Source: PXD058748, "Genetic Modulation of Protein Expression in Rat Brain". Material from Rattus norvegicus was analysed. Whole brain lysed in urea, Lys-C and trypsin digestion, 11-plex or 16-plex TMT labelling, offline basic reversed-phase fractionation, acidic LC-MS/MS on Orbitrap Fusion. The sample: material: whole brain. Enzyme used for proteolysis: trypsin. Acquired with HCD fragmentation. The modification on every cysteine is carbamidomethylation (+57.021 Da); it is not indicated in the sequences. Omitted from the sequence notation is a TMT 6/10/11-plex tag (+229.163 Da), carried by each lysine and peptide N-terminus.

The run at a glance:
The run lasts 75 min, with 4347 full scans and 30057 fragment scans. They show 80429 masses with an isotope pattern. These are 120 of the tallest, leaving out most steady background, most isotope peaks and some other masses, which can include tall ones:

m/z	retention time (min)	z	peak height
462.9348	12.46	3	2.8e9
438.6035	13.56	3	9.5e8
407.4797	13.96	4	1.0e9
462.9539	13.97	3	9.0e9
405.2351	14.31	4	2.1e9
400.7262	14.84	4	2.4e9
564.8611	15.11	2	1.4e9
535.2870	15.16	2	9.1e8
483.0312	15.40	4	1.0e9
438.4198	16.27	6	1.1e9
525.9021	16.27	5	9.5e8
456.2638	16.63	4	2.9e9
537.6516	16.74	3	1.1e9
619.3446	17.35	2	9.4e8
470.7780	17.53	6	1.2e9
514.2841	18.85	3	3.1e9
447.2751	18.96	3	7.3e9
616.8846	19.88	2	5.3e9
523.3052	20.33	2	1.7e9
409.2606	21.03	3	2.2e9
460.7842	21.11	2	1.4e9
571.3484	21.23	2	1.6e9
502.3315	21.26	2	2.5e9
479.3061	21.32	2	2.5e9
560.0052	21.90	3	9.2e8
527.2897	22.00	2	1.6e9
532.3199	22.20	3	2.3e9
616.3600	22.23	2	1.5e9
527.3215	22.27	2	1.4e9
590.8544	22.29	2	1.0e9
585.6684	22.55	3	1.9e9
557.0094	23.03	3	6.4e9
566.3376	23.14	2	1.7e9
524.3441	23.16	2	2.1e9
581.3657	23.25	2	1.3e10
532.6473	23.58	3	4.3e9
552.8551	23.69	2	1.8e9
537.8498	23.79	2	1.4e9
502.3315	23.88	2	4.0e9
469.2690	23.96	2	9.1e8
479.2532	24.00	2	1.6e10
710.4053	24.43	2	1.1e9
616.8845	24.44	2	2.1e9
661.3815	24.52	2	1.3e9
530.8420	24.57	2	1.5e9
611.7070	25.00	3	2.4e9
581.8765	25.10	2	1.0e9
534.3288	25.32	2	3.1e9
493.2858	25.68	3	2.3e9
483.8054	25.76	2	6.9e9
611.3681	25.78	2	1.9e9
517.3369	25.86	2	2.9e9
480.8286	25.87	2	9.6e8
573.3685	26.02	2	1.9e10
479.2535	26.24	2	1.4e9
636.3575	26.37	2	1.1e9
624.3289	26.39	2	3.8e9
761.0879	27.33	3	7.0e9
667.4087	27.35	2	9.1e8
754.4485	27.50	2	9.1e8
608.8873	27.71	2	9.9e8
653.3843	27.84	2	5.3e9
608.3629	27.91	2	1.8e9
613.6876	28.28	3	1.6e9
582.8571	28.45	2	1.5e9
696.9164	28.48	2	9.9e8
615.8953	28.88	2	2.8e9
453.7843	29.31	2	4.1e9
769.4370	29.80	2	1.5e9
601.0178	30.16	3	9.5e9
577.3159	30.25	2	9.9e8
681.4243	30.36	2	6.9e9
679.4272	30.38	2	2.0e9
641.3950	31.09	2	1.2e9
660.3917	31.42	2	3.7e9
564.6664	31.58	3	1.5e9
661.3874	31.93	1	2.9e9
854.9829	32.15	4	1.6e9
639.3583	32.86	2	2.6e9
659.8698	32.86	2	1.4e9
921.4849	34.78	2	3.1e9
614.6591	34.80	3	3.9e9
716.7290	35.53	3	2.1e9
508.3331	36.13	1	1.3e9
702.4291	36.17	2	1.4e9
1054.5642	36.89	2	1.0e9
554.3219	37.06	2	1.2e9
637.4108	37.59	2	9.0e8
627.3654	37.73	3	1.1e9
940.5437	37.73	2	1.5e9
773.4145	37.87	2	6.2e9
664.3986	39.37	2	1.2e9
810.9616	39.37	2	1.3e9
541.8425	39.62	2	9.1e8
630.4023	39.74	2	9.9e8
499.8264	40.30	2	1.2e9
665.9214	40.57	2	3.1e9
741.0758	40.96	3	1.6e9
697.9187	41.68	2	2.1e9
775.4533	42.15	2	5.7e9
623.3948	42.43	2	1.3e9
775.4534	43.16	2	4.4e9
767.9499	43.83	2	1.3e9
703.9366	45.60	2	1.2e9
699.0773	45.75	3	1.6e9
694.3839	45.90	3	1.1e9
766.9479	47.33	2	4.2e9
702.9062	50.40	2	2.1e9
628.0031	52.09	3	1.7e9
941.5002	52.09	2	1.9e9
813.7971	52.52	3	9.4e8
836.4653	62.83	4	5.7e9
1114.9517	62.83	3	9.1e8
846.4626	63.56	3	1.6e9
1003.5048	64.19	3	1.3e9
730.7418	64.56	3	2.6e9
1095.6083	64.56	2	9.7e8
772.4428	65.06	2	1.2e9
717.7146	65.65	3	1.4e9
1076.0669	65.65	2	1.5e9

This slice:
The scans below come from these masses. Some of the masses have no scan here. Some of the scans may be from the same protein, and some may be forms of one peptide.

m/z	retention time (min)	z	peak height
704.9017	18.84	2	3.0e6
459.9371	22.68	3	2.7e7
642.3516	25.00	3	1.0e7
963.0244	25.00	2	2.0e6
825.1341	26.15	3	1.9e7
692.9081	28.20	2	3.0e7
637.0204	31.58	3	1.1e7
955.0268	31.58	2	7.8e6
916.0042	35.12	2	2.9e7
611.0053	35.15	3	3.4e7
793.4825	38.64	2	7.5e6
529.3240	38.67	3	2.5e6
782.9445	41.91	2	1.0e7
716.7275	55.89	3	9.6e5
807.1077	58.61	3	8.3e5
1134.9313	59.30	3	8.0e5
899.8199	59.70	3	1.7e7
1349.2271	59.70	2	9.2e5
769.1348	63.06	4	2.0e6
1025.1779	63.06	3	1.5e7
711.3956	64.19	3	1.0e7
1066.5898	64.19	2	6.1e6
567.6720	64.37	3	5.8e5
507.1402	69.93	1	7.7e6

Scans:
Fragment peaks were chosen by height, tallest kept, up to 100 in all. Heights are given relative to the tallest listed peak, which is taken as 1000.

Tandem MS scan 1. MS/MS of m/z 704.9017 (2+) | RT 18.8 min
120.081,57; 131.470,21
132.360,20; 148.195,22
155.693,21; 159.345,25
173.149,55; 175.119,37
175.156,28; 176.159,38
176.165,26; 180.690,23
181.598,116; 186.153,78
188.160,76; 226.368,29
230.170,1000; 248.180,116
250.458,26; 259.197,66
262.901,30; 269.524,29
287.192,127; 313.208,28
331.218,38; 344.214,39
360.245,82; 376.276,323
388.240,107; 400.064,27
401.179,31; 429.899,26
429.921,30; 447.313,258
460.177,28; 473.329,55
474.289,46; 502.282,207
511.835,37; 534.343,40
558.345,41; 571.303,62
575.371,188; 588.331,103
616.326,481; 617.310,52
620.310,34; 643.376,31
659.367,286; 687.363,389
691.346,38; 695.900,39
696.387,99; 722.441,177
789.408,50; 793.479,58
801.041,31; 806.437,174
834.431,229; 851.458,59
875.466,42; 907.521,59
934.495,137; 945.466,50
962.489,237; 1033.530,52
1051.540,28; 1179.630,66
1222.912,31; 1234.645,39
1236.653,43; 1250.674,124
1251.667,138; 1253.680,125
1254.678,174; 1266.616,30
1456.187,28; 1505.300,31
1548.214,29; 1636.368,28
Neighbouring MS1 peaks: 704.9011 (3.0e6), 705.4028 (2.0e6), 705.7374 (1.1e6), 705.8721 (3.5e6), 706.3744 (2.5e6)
Likeliest peptide: GTNNAFQAK
Assignment confidence: 99%
Marked peaks:
120.081	immonium F
230.170	cleaved tag
259.197	a1
287.192	b1
360.245	a2
376.276	y1
388.240	b2
401.179	internal TNNA
447.313	y2
474.289	a3
502.282	b3
558.345	y3-17
575.371	y3
588.331	a4
616.326	b4
659.367	a5
687.363	b5
695.900	prec-18(2+)
696.387	prec-17(2+)
722.441	y4
793.479	y5
806.437	a6
834.431	b6
907.521	y6
934.495	a7
945.466	b7-17
962.489	b7
1033.530	b8

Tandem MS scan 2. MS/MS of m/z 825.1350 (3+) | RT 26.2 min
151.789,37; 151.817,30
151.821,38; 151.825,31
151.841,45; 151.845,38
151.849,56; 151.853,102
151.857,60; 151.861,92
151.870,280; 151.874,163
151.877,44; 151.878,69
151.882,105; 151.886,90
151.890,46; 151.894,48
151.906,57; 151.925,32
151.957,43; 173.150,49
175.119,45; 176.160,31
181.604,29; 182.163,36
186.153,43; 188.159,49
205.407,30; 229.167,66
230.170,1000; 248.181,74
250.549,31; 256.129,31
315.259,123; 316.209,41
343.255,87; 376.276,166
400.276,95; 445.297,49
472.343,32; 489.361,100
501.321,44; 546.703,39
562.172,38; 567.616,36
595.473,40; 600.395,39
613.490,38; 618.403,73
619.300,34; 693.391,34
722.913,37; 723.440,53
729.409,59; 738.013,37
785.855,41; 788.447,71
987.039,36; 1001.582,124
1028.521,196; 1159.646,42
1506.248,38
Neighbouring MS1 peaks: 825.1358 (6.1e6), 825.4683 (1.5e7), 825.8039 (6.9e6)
Likeliest peptide: LGTGGGGSPDKSPSAQELK
Assignment confidence: 99%
Marked peaks:
230.170	cleaved tag
256.129	internal PSA
315.259	a1
343.255	b1
376.276	y1
400.276	b2
489.361	y2
501.321	b3
600.395	y3-18
618.403	y3
693.391	b11(2+)
723.440	y9(2+)
729.409	b7
987.039	y16(2+)
1001.582	y7
1028.521	b10

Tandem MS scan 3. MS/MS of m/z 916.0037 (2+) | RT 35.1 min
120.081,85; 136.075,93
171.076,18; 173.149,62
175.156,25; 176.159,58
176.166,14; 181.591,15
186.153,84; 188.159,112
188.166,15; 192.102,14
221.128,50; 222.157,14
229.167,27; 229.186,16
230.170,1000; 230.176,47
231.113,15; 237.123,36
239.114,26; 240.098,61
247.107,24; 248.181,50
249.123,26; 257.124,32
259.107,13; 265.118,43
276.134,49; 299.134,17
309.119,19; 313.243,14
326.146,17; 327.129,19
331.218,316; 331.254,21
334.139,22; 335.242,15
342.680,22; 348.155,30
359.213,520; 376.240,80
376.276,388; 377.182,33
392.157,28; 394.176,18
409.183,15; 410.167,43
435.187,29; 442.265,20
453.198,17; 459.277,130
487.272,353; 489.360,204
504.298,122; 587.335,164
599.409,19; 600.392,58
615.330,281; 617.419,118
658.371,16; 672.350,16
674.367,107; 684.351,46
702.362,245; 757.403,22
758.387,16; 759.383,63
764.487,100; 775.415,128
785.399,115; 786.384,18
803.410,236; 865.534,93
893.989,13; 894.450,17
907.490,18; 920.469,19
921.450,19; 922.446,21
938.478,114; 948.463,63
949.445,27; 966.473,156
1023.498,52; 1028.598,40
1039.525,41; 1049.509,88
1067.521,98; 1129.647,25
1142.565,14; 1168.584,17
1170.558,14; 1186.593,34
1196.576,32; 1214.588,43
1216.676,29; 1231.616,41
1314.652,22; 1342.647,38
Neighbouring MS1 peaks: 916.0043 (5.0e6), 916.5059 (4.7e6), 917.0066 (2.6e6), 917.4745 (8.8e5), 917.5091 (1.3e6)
Likeliest peptide: EQQSTYTFQLK
Assignment confidence: 99%
Marked peaks:
120.081	immonium F
136.075	immonium Y
221.128	internal TF-28
230.170	cleaved tag
231.113	internal TF-18
237.123	internal TY-28
247.107	internal TY-18
249.123	internal TF
257.124	internal QQ
265.118	internal TY
276.134	internal FQ
331.218	a1
359.213	b1
376.276	y1
377.182	internal TFQ
453.198	internal STYT
459.277	a2
487.272	b2
489.360	y2
587.335	a3
599.409	y3-18
600.392	y3-17
615.330	b3
617.419	y3
674.367	a4
684.351	b4-18
702.362	b4
764.487	y4
775.415	a5
785.399	b5-18
786.384	b5-17
803.410	b5
865.534	y5
907.490	prec-17(2+)
938.478	a6
948.463	b6-18
949.445	b6-17
966.473	b6
1028.598	y6
1039.525	a7
1049.509	b7-18
1067.521	b7
1129.647	y7
1186.593	a8
1196.576	b8-18
1214.588	b8
1216.676	y8
1314.652	a9
1342.647	b9

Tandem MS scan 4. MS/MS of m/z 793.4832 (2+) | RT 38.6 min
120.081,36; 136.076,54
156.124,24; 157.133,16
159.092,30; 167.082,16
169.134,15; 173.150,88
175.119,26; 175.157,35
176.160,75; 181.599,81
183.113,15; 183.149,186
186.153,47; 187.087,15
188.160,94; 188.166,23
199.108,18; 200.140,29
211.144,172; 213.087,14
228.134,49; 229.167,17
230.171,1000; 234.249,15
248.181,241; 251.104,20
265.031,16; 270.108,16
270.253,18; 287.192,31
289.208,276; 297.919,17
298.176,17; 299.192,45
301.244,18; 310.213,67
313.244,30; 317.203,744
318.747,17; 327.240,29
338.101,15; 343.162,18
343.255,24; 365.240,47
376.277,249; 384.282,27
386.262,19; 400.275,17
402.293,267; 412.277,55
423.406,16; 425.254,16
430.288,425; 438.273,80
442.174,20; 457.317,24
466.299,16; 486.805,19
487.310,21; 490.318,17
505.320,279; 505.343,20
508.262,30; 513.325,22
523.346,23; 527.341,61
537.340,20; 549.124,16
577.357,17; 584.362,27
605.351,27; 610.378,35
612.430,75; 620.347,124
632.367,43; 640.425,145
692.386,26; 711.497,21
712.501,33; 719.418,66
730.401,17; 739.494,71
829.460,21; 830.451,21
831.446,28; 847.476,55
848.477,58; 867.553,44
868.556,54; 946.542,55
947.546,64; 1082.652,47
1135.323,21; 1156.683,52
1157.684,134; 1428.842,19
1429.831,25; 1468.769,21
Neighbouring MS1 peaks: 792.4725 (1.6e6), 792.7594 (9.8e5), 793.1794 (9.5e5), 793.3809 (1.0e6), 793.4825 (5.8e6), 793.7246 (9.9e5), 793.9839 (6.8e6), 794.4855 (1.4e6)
Likeliest peptide: SLPLVQVDEK
Assignment confidence: 99%
Marked peaks:
183.149	internal LP-28
200.140	internal VQ-28
211.144	internal LP
228.134	internal VQ
230.171	cleaved tag
289.208	a1
310.213	internal PLV
317.203	b1
343.162	internal QVD
376.277	y1
402.293	a2
412.277	b2-18
430.288	b2
438.273	internal PLVQ
487.310	y2-18
505.320	y2
527.341	b3
537.340	internal PLVQV
612.430	a4
620.347	y3
640.425	b4
711.497	a5
719.418	y4
739.494	b5
829.460	y5-18
830.451	y5-17
847.476	y5
848.477	y5 13C
867.553	b6
946.542	y6
947.546	y6 13C
1156.683	y8

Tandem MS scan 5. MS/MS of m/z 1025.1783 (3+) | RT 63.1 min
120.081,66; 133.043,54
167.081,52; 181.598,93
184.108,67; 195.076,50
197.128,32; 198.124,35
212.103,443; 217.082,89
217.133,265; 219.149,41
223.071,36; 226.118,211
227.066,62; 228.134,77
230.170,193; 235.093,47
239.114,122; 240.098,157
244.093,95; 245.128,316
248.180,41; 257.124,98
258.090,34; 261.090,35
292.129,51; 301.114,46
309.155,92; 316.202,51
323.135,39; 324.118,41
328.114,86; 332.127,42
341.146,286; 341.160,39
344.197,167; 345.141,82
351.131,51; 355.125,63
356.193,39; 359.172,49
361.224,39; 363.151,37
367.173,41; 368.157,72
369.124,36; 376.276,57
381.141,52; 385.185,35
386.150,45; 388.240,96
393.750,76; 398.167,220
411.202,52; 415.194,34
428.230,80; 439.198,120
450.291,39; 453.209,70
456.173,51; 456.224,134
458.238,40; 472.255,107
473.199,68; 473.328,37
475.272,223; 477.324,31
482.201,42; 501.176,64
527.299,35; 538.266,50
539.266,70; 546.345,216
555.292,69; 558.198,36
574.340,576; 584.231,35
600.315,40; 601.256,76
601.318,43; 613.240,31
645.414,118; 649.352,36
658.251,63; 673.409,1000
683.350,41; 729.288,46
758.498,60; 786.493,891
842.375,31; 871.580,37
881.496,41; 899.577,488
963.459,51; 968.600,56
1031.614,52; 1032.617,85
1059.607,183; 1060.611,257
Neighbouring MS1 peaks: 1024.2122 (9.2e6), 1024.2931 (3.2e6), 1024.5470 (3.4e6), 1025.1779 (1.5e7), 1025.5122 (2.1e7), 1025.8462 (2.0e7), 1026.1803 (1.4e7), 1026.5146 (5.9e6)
Likeliest peptide: GTSVVLICPQDGMEAIPNPFVQQQDT
Assignment confidence: 90%
Marked peaks:
120.081	immonium F
133.043	immonium C(cam)
217.082	y2-18
230.170	cleaved tag
235.093	y2
301.114	internal QDG
309.155	internal PNP
332.127	internal MEA
341.146	internal PQD
344.197	internal PFV
345.141	y3-18
356.193	internal VQQ
359.172	internal NPF
363.151	y3
385.185	internal QQQ
386.150	internal CPQ
388.240	b2
398.167	internal PQDG
456.224	internal PNPF
458.238	internal NPFV
472.255	internal PFVQ
473.199	y4-18
475.272	b3
501.176	internal CPQD
546.345	a4
555.292	internal PNPFV
574.340	b4
600.315	internal PFVQQ
601.256	y5-18
645.414	a5
658.251	internal PQDGME
673.409	b5
683.350	internal PNPFVQ
758.498	a6
786.493	b6
871.580	a7
899.577	b7
1031.614	a8
1059.607	b8

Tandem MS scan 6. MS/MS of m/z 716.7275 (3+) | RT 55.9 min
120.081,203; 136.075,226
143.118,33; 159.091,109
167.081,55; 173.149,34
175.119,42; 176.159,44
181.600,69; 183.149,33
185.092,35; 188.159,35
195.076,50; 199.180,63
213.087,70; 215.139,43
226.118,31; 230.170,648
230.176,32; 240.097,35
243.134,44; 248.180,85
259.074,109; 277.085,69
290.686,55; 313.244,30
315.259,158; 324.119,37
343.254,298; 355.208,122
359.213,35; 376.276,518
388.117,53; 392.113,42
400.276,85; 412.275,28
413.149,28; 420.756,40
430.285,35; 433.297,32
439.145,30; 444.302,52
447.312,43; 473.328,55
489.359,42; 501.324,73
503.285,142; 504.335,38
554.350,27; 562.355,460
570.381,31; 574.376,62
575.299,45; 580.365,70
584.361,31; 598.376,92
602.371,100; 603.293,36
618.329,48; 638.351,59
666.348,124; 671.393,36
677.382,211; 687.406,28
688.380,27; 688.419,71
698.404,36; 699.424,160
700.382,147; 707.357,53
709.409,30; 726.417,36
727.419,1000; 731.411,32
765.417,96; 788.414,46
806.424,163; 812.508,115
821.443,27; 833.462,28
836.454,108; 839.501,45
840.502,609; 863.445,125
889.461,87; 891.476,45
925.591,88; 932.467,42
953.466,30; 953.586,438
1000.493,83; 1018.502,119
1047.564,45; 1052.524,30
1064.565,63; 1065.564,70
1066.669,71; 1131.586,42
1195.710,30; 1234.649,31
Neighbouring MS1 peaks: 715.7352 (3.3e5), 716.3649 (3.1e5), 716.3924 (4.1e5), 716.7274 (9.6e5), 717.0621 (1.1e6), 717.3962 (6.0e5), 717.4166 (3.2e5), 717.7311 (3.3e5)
Likeliest peptide: IGPTELLIEM(+15.99)EDWK
Assignment confidence: 99%
Marked peaks:
159.091	immonium W
215.139	internal EL-28
230.170	cleaved tag
243.134	internal EL
259.074	internal EM(+15.99)-18
277.085	internal EM(+15.99)
315.259	a1
343.254	b1
376.276	y1
392.113	internal M(+15.99)ED
400.276	b2
562.355	y2
570.381	a4
580.365	b4-18
598.376	b4
677.382	y3
699.424	a5
709.409	b5-18
727.419	b5
788.414	y4-18
806.424	y4
812.508	a6
840.502	b6
889.461	y5-64
925.591	a7
953.466	y5
953.586	b7
1018.502	y6-64
1066.669	b8
1131.586	y7-64
1195.710	b9

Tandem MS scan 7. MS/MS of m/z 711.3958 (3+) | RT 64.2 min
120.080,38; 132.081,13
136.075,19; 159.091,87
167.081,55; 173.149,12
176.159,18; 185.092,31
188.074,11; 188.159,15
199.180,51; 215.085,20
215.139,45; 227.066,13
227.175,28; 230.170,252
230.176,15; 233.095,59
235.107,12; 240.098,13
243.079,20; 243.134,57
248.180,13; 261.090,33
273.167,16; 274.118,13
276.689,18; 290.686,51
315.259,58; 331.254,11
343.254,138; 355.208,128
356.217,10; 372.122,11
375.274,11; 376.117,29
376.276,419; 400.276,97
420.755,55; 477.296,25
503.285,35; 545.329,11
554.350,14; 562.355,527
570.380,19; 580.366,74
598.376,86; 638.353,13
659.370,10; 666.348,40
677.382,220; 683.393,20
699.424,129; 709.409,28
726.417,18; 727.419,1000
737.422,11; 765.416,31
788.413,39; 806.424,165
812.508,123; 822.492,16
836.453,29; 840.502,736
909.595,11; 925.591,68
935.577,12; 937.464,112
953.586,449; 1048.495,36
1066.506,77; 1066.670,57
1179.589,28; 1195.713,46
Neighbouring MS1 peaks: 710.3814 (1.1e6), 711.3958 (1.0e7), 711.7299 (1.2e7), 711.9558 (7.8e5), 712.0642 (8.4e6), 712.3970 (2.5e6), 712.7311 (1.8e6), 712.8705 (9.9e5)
Against scan 6, the neutral mass is about 16.00 Da lighter. Shared peaks include that scan's b6, b7, b8, b9, y1, y2, y3 and y4. Moved by the same mass: scan 6's y5 to 937.464.
Likeliest peptide: IGPTELLIEMEDWK
Assignment confidence: 99%
Marked peaks:
159.091	immonium W
199.180	internal LL-28
215.139	internal EL-28
227.175	internal LL
230.170	cleaved tag
233.095	internal EM-28
243.079	internal EM-18
243.134	internal EL
261.090	internal EM
273.167	y2-17(2+)
315.259	a1
343.254	b1
356.217	internal ELL
376.117	internal MED
376.276	y1
400.276	b2
545.329	y2-17
562.355	y2
570.380	a4
580.366	b4-18
598.376	b4
659.370	y3-18
677.382	y3
699.424	a5
709.409	b5-18
727.419	b5
788.413	y4-18
806.424	y4
812.508	a6
822.492	b6-18
840.502	b6
925.591	a7
935.577	b7-18
937.464	y5
953.586	b7
1048.495	y6-18
1066.506	y6
1066.670	b8
1179.589	y7
1195.713	b9

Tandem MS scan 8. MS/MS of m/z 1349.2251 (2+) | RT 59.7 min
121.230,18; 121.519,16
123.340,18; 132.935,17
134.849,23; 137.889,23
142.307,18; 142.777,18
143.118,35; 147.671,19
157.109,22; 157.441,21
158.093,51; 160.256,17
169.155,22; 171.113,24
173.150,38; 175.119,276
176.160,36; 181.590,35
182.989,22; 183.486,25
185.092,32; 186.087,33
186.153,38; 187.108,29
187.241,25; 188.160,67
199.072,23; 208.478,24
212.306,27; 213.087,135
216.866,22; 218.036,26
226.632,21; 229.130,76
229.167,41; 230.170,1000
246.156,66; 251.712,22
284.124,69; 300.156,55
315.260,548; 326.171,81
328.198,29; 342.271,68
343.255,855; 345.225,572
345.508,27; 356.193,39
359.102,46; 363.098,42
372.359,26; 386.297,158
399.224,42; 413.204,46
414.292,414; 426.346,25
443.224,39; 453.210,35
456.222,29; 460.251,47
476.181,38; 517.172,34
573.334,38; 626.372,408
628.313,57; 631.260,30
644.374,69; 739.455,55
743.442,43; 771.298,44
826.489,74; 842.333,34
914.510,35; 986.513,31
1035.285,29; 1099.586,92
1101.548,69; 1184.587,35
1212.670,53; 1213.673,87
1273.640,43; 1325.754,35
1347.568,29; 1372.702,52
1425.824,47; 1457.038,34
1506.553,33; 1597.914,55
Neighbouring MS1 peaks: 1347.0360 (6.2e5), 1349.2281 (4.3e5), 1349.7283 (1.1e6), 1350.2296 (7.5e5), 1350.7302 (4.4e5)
Likeliest peptide: LAPDLSCDTAVILGQGNVALDVAR
Assignment confidence: 99%
Marked peaks:
143.118	internal AV-28
157.109	y1-18
158.093	y1-17
171.113	internal AV
175.119	y1
185.092	internal PD-28
186.087	internal GQ
213.087	internal PD
229.130	y2-17
230.170	cleaved tag
246.156	y2
284.124	internal APD
300.156	internal ALD
315.260	a1
326.171	internal PDL
328.198	y3-17
343.255	b1
345.225	y3
356.193	internal LGQG
363.098	internal SCD
386.297	a2
399.224	internal VALD
413.204	internal PDLS
414.292	b2
443.224	y4-17
460.251	y4
476.181	internal DLSC
573.334	y5
626.372	b4
644.374	y6
739.455	b5
743.442	y7
826.489	b6
914.510	y9
986.513	b7
1099.586	y11
1101.548	b8
1184.587	b9-18
1212.670	y12
1273.640	b10
1325.754	y13
1372.702	b11

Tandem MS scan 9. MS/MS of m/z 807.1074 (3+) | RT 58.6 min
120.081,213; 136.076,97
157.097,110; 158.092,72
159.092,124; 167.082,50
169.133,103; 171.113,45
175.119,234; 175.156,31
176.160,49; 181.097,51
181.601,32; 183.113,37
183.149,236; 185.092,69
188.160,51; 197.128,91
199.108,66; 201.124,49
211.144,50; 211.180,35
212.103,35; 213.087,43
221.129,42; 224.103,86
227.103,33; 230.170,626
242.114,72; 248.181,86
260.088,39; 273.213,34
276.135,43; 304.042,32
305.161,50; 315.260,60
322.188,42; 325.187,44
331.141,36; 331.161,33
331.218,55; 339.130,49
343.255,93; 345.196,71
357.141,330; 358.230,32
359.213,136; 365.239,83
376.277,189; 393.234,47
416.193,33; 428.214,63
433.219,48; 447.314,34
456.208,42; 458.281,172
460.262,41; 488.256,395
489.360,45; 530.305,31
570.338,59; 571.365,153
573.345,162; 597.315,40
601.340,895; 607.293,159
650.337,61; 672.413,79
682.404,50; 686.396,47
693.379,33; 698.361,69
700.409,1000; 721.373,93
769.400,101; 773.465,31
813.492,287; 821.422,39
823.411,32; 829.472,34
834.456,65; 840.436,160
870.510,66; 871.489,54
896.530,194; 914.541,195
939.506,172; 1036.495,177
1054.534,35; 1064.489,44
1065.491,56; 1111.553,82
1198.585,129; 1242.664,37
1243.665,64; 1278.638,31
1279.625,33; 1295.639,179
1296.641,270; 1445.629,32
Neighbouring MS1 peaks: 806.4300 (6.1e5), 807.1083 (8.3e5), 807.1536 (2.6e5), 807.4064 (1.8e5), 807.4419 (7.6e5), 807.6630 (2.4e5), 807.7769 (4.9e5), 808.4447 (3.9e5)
Likeliest peptide: EELVITPLPSGDVAATFQFR
Assignment confidence: 99%
Marked peaks:
120.081	immonium F
157.097	internal PS-28
158.092	y1-17
167.082	internal PS-18
171.113	internal VA
175.119	y1
181.097	internal TP-18
183.149	internal PL-28
185.092	internal PS
199.108	internal TP
211.144	internal PL
224.103	internal PSG-18
230.170	cleaved tag
242.114	internal PSG
260.088	internal SGD
276.135	internal FQ
305.161	y2-17
322.188	y2
331.218	a1
357.141	internal PSGD
359.213	b1
433.219	y3-17
456.208	internal PSGDV
460.262	a2
488.256	b2
573.345	a3
597.315	y4
601.340	b3
672.413	a4
682.404	b4-18
698.361	y5
700.409	b4
769.400	y6
813.492	b5
823.411	y7-17
840.436	y7
896.530	b6-18
914.541	b6
939.506	y8
1054.534	y9
1111.553	y10
1198.585	y11
1295.639	y12
1296.641	y12 13C

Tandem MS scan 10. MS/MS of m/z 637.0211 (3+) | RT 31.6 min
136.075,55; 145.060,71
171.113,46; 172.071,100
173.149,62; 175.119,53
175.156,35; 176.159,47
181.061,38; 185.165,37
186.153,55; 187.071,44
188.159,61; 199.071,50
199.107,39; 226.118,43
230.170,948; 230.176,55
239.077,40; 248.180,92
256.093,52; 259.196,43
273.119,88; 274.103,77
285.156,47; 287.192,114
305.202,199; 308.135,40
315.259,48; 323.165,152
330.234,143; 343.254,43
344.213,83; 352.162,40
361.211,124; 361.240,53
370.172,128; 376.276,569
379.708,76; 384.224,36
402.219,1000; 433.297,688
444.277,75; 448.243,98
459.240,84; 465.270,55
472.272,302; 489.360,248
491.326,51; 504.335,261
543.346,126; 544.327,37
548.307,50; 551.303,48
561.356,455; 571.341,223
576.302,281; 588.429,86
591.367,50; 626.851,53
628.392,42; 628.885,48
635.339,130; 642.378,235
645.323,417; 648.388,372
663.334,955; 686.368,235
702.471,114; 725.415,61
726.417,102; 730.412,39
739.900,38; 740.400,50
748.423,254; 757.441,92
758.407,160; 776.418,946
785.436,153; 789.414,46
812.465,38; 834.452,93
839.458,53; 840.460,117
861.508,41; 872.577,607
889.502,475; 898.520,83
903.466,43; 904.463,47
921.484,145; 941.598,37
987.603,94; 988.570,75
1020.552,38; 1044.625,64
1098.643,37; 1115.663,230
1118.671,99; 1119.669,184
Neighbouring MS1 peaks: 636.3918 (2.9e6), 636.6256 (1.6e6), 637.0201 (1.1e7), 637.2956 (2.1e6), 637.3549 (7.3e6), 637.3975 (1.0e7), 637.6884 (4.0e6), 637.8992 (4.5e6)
Likeliest peptide: MSQSIIVSGESGAGK
Assignment confidence: 99%
Marked peaks:
145.060	internal SG
187.071	internal GE
230.170	cleaved tag
256.093	internal SGE-18
273.119	internal SGAG
274.103	internal SGE
361.211	b1
376.276	y1
433.297	y2
448.243	b2
504.335	y3
543.346	y4-18
544.327	y4-17
548.307	a3
561.356	y4
576.302	b3
635.339	a4
645.323	b4-18
648.388	y5
663.334	b4
748.423	a5
758.407	b5-18
776.418	b5
834.452	y7
861.508	a6
889.502	b6
903.466	y8-18
904.463	y8-17
921.484	y8
988.570	b7
1020.552	y9

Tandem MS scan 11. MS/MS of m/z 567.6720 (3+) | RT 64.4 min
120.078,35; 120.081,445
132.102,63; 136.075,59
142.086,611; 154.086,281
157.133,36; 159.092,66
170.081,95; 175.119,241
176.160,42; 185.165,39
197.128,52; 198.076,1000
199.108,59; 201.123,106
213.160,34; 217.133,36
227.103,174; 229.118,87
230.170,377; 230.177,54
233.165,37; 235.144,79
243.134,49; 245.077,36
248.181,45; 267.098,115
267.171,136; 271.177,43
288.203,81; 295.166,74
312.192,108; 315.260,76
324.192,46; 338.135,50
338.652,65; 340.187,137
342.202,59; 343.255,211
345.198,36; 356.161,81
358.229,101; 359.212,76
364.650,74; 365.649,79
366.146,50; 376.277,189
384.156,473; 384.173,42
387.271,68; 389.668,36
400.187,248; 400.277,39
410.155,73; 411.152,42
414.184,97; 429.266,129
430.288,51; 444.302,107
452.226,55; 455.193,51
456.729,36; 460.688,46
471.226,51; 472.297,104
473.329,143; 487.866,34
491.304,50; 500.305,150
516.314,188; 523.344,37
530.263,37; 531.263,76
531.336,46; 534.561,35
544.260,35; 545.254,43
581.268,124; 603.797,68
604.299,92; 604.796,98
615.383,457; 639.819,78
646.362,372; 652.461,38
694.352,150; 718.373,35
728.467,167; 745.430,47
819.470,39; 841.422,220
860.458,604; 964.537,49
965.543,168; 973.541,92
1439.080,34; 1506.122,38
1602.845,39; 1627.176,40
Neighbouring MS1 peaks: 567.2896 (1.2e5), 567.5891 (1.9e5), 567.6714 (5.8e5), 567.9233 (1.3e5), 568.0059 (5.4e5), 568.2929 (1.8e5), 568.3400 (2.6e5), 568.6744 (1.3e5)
Likeliest peptide: LSTDVDLIVEVLR
Assignment confidence: 99%
Marked peaks:
175.119	y1
230.170	cleaved tag
271.177	y2-17
288.203	y2
315.260	a1
342.202	internal DLI
343.255	b1
387.271	y3
430.288	b2
516.314	y4
531.336	b3
615.383	y5
646.362	b4
728.467	y6
745.430	b5
860.458	b6
973.541	b7

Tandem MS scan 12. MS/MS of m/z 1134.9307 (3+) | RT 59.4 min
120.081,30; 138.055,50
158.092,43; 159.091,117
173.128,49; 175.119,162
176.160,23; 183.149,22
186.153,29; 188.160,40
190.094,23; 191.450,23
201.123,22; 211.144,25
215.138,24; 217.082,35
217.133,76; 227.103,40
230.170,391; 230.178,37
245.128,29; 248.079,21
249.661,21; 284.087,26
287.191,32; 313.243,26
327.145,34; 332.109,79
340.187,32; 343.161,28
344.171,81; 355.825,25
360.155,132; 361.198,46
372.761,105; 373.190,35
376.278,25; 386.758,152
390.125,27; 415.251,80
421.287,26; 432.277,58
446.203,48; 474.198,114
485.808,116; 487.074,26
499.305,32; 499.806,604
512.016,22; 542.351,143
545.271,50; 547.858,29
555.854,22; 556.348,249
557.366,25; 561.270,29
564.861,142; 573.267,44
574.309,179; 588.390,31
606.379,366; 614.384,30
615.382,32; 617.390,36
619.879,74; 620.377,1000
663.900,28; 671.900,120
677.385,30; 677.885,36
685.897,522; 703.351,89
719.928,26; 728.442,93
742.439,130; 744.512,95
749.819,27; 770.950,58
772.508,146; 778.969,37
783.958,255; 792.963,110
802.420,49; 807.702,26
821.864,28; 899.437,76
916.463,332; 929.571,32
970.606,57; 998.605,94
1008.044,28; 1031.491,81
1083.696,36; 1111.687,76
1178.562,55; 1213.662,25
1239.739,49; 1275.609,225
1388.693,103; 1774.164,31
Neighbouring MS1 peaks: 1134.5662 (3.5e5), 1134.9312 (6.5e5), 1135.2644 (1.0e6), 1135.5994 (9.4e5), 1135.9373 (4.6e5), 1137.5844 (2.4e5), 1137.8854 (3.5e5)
Likeliest peptide: GQKPELQMLTVSEDLPFDNVEGGVWR
Assignment confidence: 99%
Marked peaks:
120.081	immonium F
158.092	y1-17
159.091	immonium W
173.128	internal TV-28
175.119	y1
183.149	internal LP-28
201.123	internal TV
211.144	internal LP
215.138	internal LT
217.082	internal SE
217.133	internal PF-28
227.103	internal PE
230.170	cleaved tag
245.128	internal PF
287.191	b1
332.109	internal SED
340.187	internal PEL
343.161	internal NVE
344.171	y2-17
360.155	internal PFD
361.198	y2
373.190	internal LQM
386.758	b3(2+)
415.251	b2
474.198	internal PFDN
499.806	b5(2+)
556.348	b6(2+)
573.267	internal PFDNV
574.309	y5
620.377	b7(2+)
677.385	b8-17(2+)
677.885	b8-17(2+) 13C
685.897	b8(2+)
703.351	y6
742.439	b9(2+)
744.512	a3
772.508	b3
783.958	b10-18(2+)
792.963	b10(2+)
802.420	y7
899.437	y8-17
916.463	y8
970.606	a5
998.605	b5
1008.044	b14(2+)
1031.491	y9
1083.696	a6
1111.687	b6
1178.562	y10
1239.739	b7
1275.609	y11
1388.693	y12

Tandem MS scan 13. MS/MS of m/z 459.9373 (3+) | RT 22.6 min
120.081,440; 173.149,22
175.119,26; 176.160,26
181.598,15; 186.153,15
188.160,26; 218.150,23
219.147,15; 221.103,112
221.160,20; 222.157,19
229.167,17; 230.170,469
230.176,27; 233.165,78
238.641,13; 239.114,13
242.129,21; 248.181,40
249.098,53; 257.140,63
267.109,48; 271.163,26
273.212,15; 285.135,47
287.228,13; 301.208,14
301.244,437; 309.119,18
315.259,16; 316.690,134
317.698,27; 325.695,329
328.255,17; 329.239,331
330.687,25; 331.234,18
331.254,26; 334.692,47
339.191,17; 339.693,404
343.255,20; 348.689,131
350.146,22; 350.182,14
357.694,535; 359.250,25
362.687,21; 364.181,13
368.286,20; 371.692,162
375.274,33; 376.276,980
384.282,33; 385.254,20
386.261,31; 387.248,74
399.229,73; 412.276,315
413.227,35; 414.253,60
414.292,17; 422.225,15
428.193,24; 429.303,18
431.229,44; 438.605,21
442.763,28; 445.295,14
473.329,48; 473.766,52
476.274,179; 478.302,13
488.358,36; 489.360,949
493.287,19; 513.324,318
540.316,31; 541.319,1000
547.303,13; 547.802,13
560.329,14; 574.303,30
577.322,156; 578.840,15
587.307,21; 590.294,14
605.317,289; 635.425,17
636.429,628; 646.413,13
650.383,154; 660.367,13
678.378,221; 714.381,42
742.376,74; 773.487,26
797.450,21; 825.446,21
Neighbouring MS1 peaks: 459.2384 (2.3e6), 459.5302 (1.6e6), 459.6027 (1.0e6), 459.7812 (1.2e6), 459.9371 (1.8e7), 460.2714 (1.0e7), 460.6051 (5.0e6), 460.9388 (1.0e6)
Likeliest peptide: VM(+15.99)EHFIK
Assignment confidence: 99%
Marked peaks:
120.081	immonium F
230.170	cleaved tag
239.114	internal EH-28
249.098	internal EH-18
257.140	internal HF-28
267.109	internal EH
285.135	internal HF
301.244	a1
329.239	b1
359.250	y1-17
362.687	b4-18(2+)
371.692	b4(2+)
376.276	y1
387.248	y4(2+)
412.276	b2-64
438.605	prec-64(3+)
442.763	y5-18(2+)
476.274	b2
489.360	y2
541.319	b3-64
577.322	a3
587.307	b3-18
605.317	b3
636.429	y3
678.378	b4-64
714.381	a4
742.376	b4
773.487	y4
825.446	b5-64

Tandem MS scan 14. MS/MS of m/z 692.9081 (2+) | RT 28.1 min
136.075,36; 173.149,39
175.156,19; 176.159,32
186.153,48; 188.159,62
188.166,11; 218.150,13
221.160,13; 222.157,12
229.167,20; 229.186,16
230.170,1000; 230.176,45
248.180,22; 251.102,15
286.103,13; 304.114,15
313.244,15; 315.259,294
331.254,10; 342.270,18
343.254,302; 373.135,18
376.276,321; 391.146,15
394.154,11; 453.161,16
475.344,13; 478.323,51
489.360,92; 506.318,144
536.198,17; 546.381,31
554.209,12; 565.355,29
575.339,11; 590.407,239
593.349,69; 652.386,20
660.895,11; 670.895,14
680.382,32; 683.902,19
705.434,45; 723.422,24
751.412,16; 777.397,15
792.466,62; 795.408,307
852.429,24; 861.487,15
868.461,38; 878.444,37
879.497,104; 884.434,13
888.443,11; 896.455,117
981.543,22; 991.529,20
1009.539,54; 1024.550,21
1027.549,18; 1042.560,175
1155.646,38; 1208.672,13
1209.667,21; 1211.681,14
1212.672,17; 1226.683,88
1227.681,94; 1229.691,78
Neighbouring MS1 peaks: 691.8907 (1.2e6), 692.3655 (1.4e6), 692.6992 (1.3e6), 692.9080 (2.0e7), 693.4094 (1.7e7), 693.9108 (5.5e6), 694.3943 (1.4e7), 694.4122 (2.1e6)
Likeliest peptide: IYSSDTIK
Assignment confidence: 99%
Marked peaks:
136.075	immonium Y
230.170	cleaved tag
251.102	internal YS
286.103	internal SDT-18
304.114	internal SDT
315.259	a1
343.254	b1
376.276	y1
391.146	internal SSDT
453.161	internal YSSD
478.323	a2
489.360	y2
506.318	b2
565.355	a3
575.339	b3-18
590.407	y3
593.349	b3
652.386	a4
680.382	b4
683.902	prec-18(2+)
705.434	y4
777.397	b5-18
792.466	y5
795.408	b5
861.487	y6-18
868.461	a6
878.444	b6-18
879.497	y6
896.455	b6
981.543	a7
991.529	b7-18
1009.539	b7
1024.550	y7-18
1042.560	y7

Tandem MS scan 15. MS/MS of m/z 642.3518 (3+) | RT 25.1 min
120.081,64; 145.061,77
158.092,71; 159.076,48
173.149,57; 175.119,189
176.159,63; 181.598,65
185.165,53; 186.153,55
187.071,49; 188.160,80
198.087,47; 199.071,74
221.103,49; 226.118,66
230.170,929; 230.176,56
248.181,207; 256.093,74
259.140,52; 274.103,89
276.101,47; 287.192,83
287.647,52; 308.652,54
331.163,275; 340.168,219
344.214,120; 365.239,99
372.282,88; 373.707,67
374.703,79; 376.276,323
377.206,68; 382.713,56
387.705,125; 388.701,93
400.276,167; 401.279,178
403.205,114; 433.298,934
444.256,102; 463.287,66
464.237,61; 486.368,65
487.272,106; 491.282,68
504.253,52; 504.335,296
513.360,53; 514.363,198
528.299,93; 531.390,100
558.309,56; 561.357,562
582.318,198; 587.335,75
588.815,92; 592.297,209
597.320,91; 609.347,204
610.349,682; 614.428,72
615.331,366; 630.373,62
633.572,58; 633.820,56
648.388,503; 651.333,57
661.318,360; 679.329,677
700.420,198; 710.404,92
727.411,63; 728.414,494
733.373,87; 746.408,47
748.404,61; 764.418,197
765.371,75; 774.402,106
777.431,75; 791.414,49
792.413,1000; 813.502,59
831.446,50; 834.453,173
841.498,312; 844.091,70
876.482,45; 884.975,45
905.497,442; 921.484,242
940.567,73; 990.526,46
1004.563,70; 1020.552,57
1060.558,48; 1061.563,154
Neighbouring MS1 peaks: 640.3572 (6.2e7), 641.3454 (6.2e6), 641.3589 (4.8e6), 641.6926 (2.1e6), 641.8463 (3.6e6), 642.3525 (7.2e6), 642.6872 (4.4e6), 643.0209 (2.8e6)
Against scan 10, this peptide measures about 15.99 Da heavier. Recurring here: that scan's y1, y2, y3, y4, y5, y7, y8 and y9. Moved by the same mass: scan 10's b1 to 377.206, b2 to 464.237, b3 to 592.297, b4 to 679.329, b5 to 792.413.
Likeliest peptide: M(+15.99)SQSIIVSGESGAGK
Assignment confidence: 99%
Marked peaks:
230.170	cleaved tag
256.093	internal SGE-18
274.103	internal SGE
376.276	y1
377.206	b1
433.298	y2
464.237	b2
504.335	y3
528.299	b3-64
561.357	y4
592.297	b3
615.331	b4-64
630.373	y5-18
648.388	y5
651.333	a4
661.318	b4-18
679.329	b4
728.414	b5-64
764.418	a5
774.402	b5-18
777.431	y6
792.413	b5
834.453	y7
841.498	b6-64
905.497	b6
921.484	y8
940.567	b7-64
1004.563	b7
1020.552	y9

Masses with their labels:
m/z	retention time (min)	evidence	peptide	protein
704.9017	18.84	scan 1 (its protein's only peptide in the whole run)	GTNNAFQAK	Pde11a (rests on one peptide)
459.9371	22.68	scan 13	VM(+15.99)EHFIK	Hspa5
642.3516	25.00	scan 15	M(+15.99)SQSIIVSGESGAGK	Myo6
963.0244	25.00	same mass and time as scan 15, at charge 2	M(+15.99)SQSIIVSGESGAGK	Myo6
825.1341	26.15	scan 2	LGTGGGGSPDKSPSAQELK	Stub1
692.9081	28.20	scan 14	IYSSDTIK	Myo6
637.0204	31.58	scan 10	MSQSIIVSGESGAGK	Myo6
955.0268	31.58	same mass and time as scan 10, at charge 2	MSQSIIVSGESGAGK	Myo6
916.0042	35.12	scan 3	EQQSTYTFQLK	Pcdh1
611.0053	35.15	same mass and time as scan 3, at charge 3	EQQSTYTFQLK	Pcdh1
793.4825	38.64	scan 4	SLPLVQVDEK	Larp4b
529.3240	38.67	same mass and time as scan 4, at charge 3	SLPLVQVDEK	Larp4b
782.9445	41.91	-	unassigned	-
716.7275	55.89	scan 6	IGPTELLIEM(+15.99)EDWK	Fgb
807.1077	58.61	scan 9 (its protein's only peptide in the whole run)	EELVITPLPSGDVAATFQFR	Pigt (rests on one peptide)
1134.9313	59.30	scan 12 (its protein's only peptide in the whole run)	GQKPELQMLTVSEDLPFDNVEGGVWR	Man2a2 (rests on one peptide)
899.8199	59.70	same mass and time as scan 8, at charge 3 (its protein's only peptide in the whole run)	LAPDLSCDTAVILGQGNVALDVAR	Fdxr (rests on one peptide)
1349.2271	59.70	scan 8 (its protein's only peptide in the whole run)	LAPDLSCDTAVILGQGNVALDVAR	Fdxr (rests on one peptide)
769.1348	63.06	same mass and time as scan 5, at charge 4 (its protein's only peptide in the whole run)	GTSVVLICPQDGMEAIPNPFVQQQDT	Lsm7 (rests on one peptide)
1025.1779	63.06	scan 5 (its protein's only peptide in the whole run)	GTSVVLICPQDGMEAIPNPFVQQQDT	Lsm7 (rests on one peptide)
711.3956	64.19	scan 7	IGPTELLIEMEDWK	Fgb
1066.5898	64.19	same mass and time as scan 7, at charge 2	IGPTELLIEMEDWK	Fgb
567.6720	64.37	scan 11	LSTDVDLIVEVLR	Larp4b
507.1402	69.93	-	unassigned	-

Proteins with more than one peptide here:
- Scans 4 and 11: 2 peptides of La ribonucleoprotein 4B (Larp4b, A0A8I6AUI4). These scans cover residues 1177-1199 of its 1712 residues.
- Scans 10, 14 and 15: 2 peptides of Unconventional myosin-VI (Myo6, A0A8I6ACM8). These scans cover residues 106-113 and 143-157 of its 1294 residues.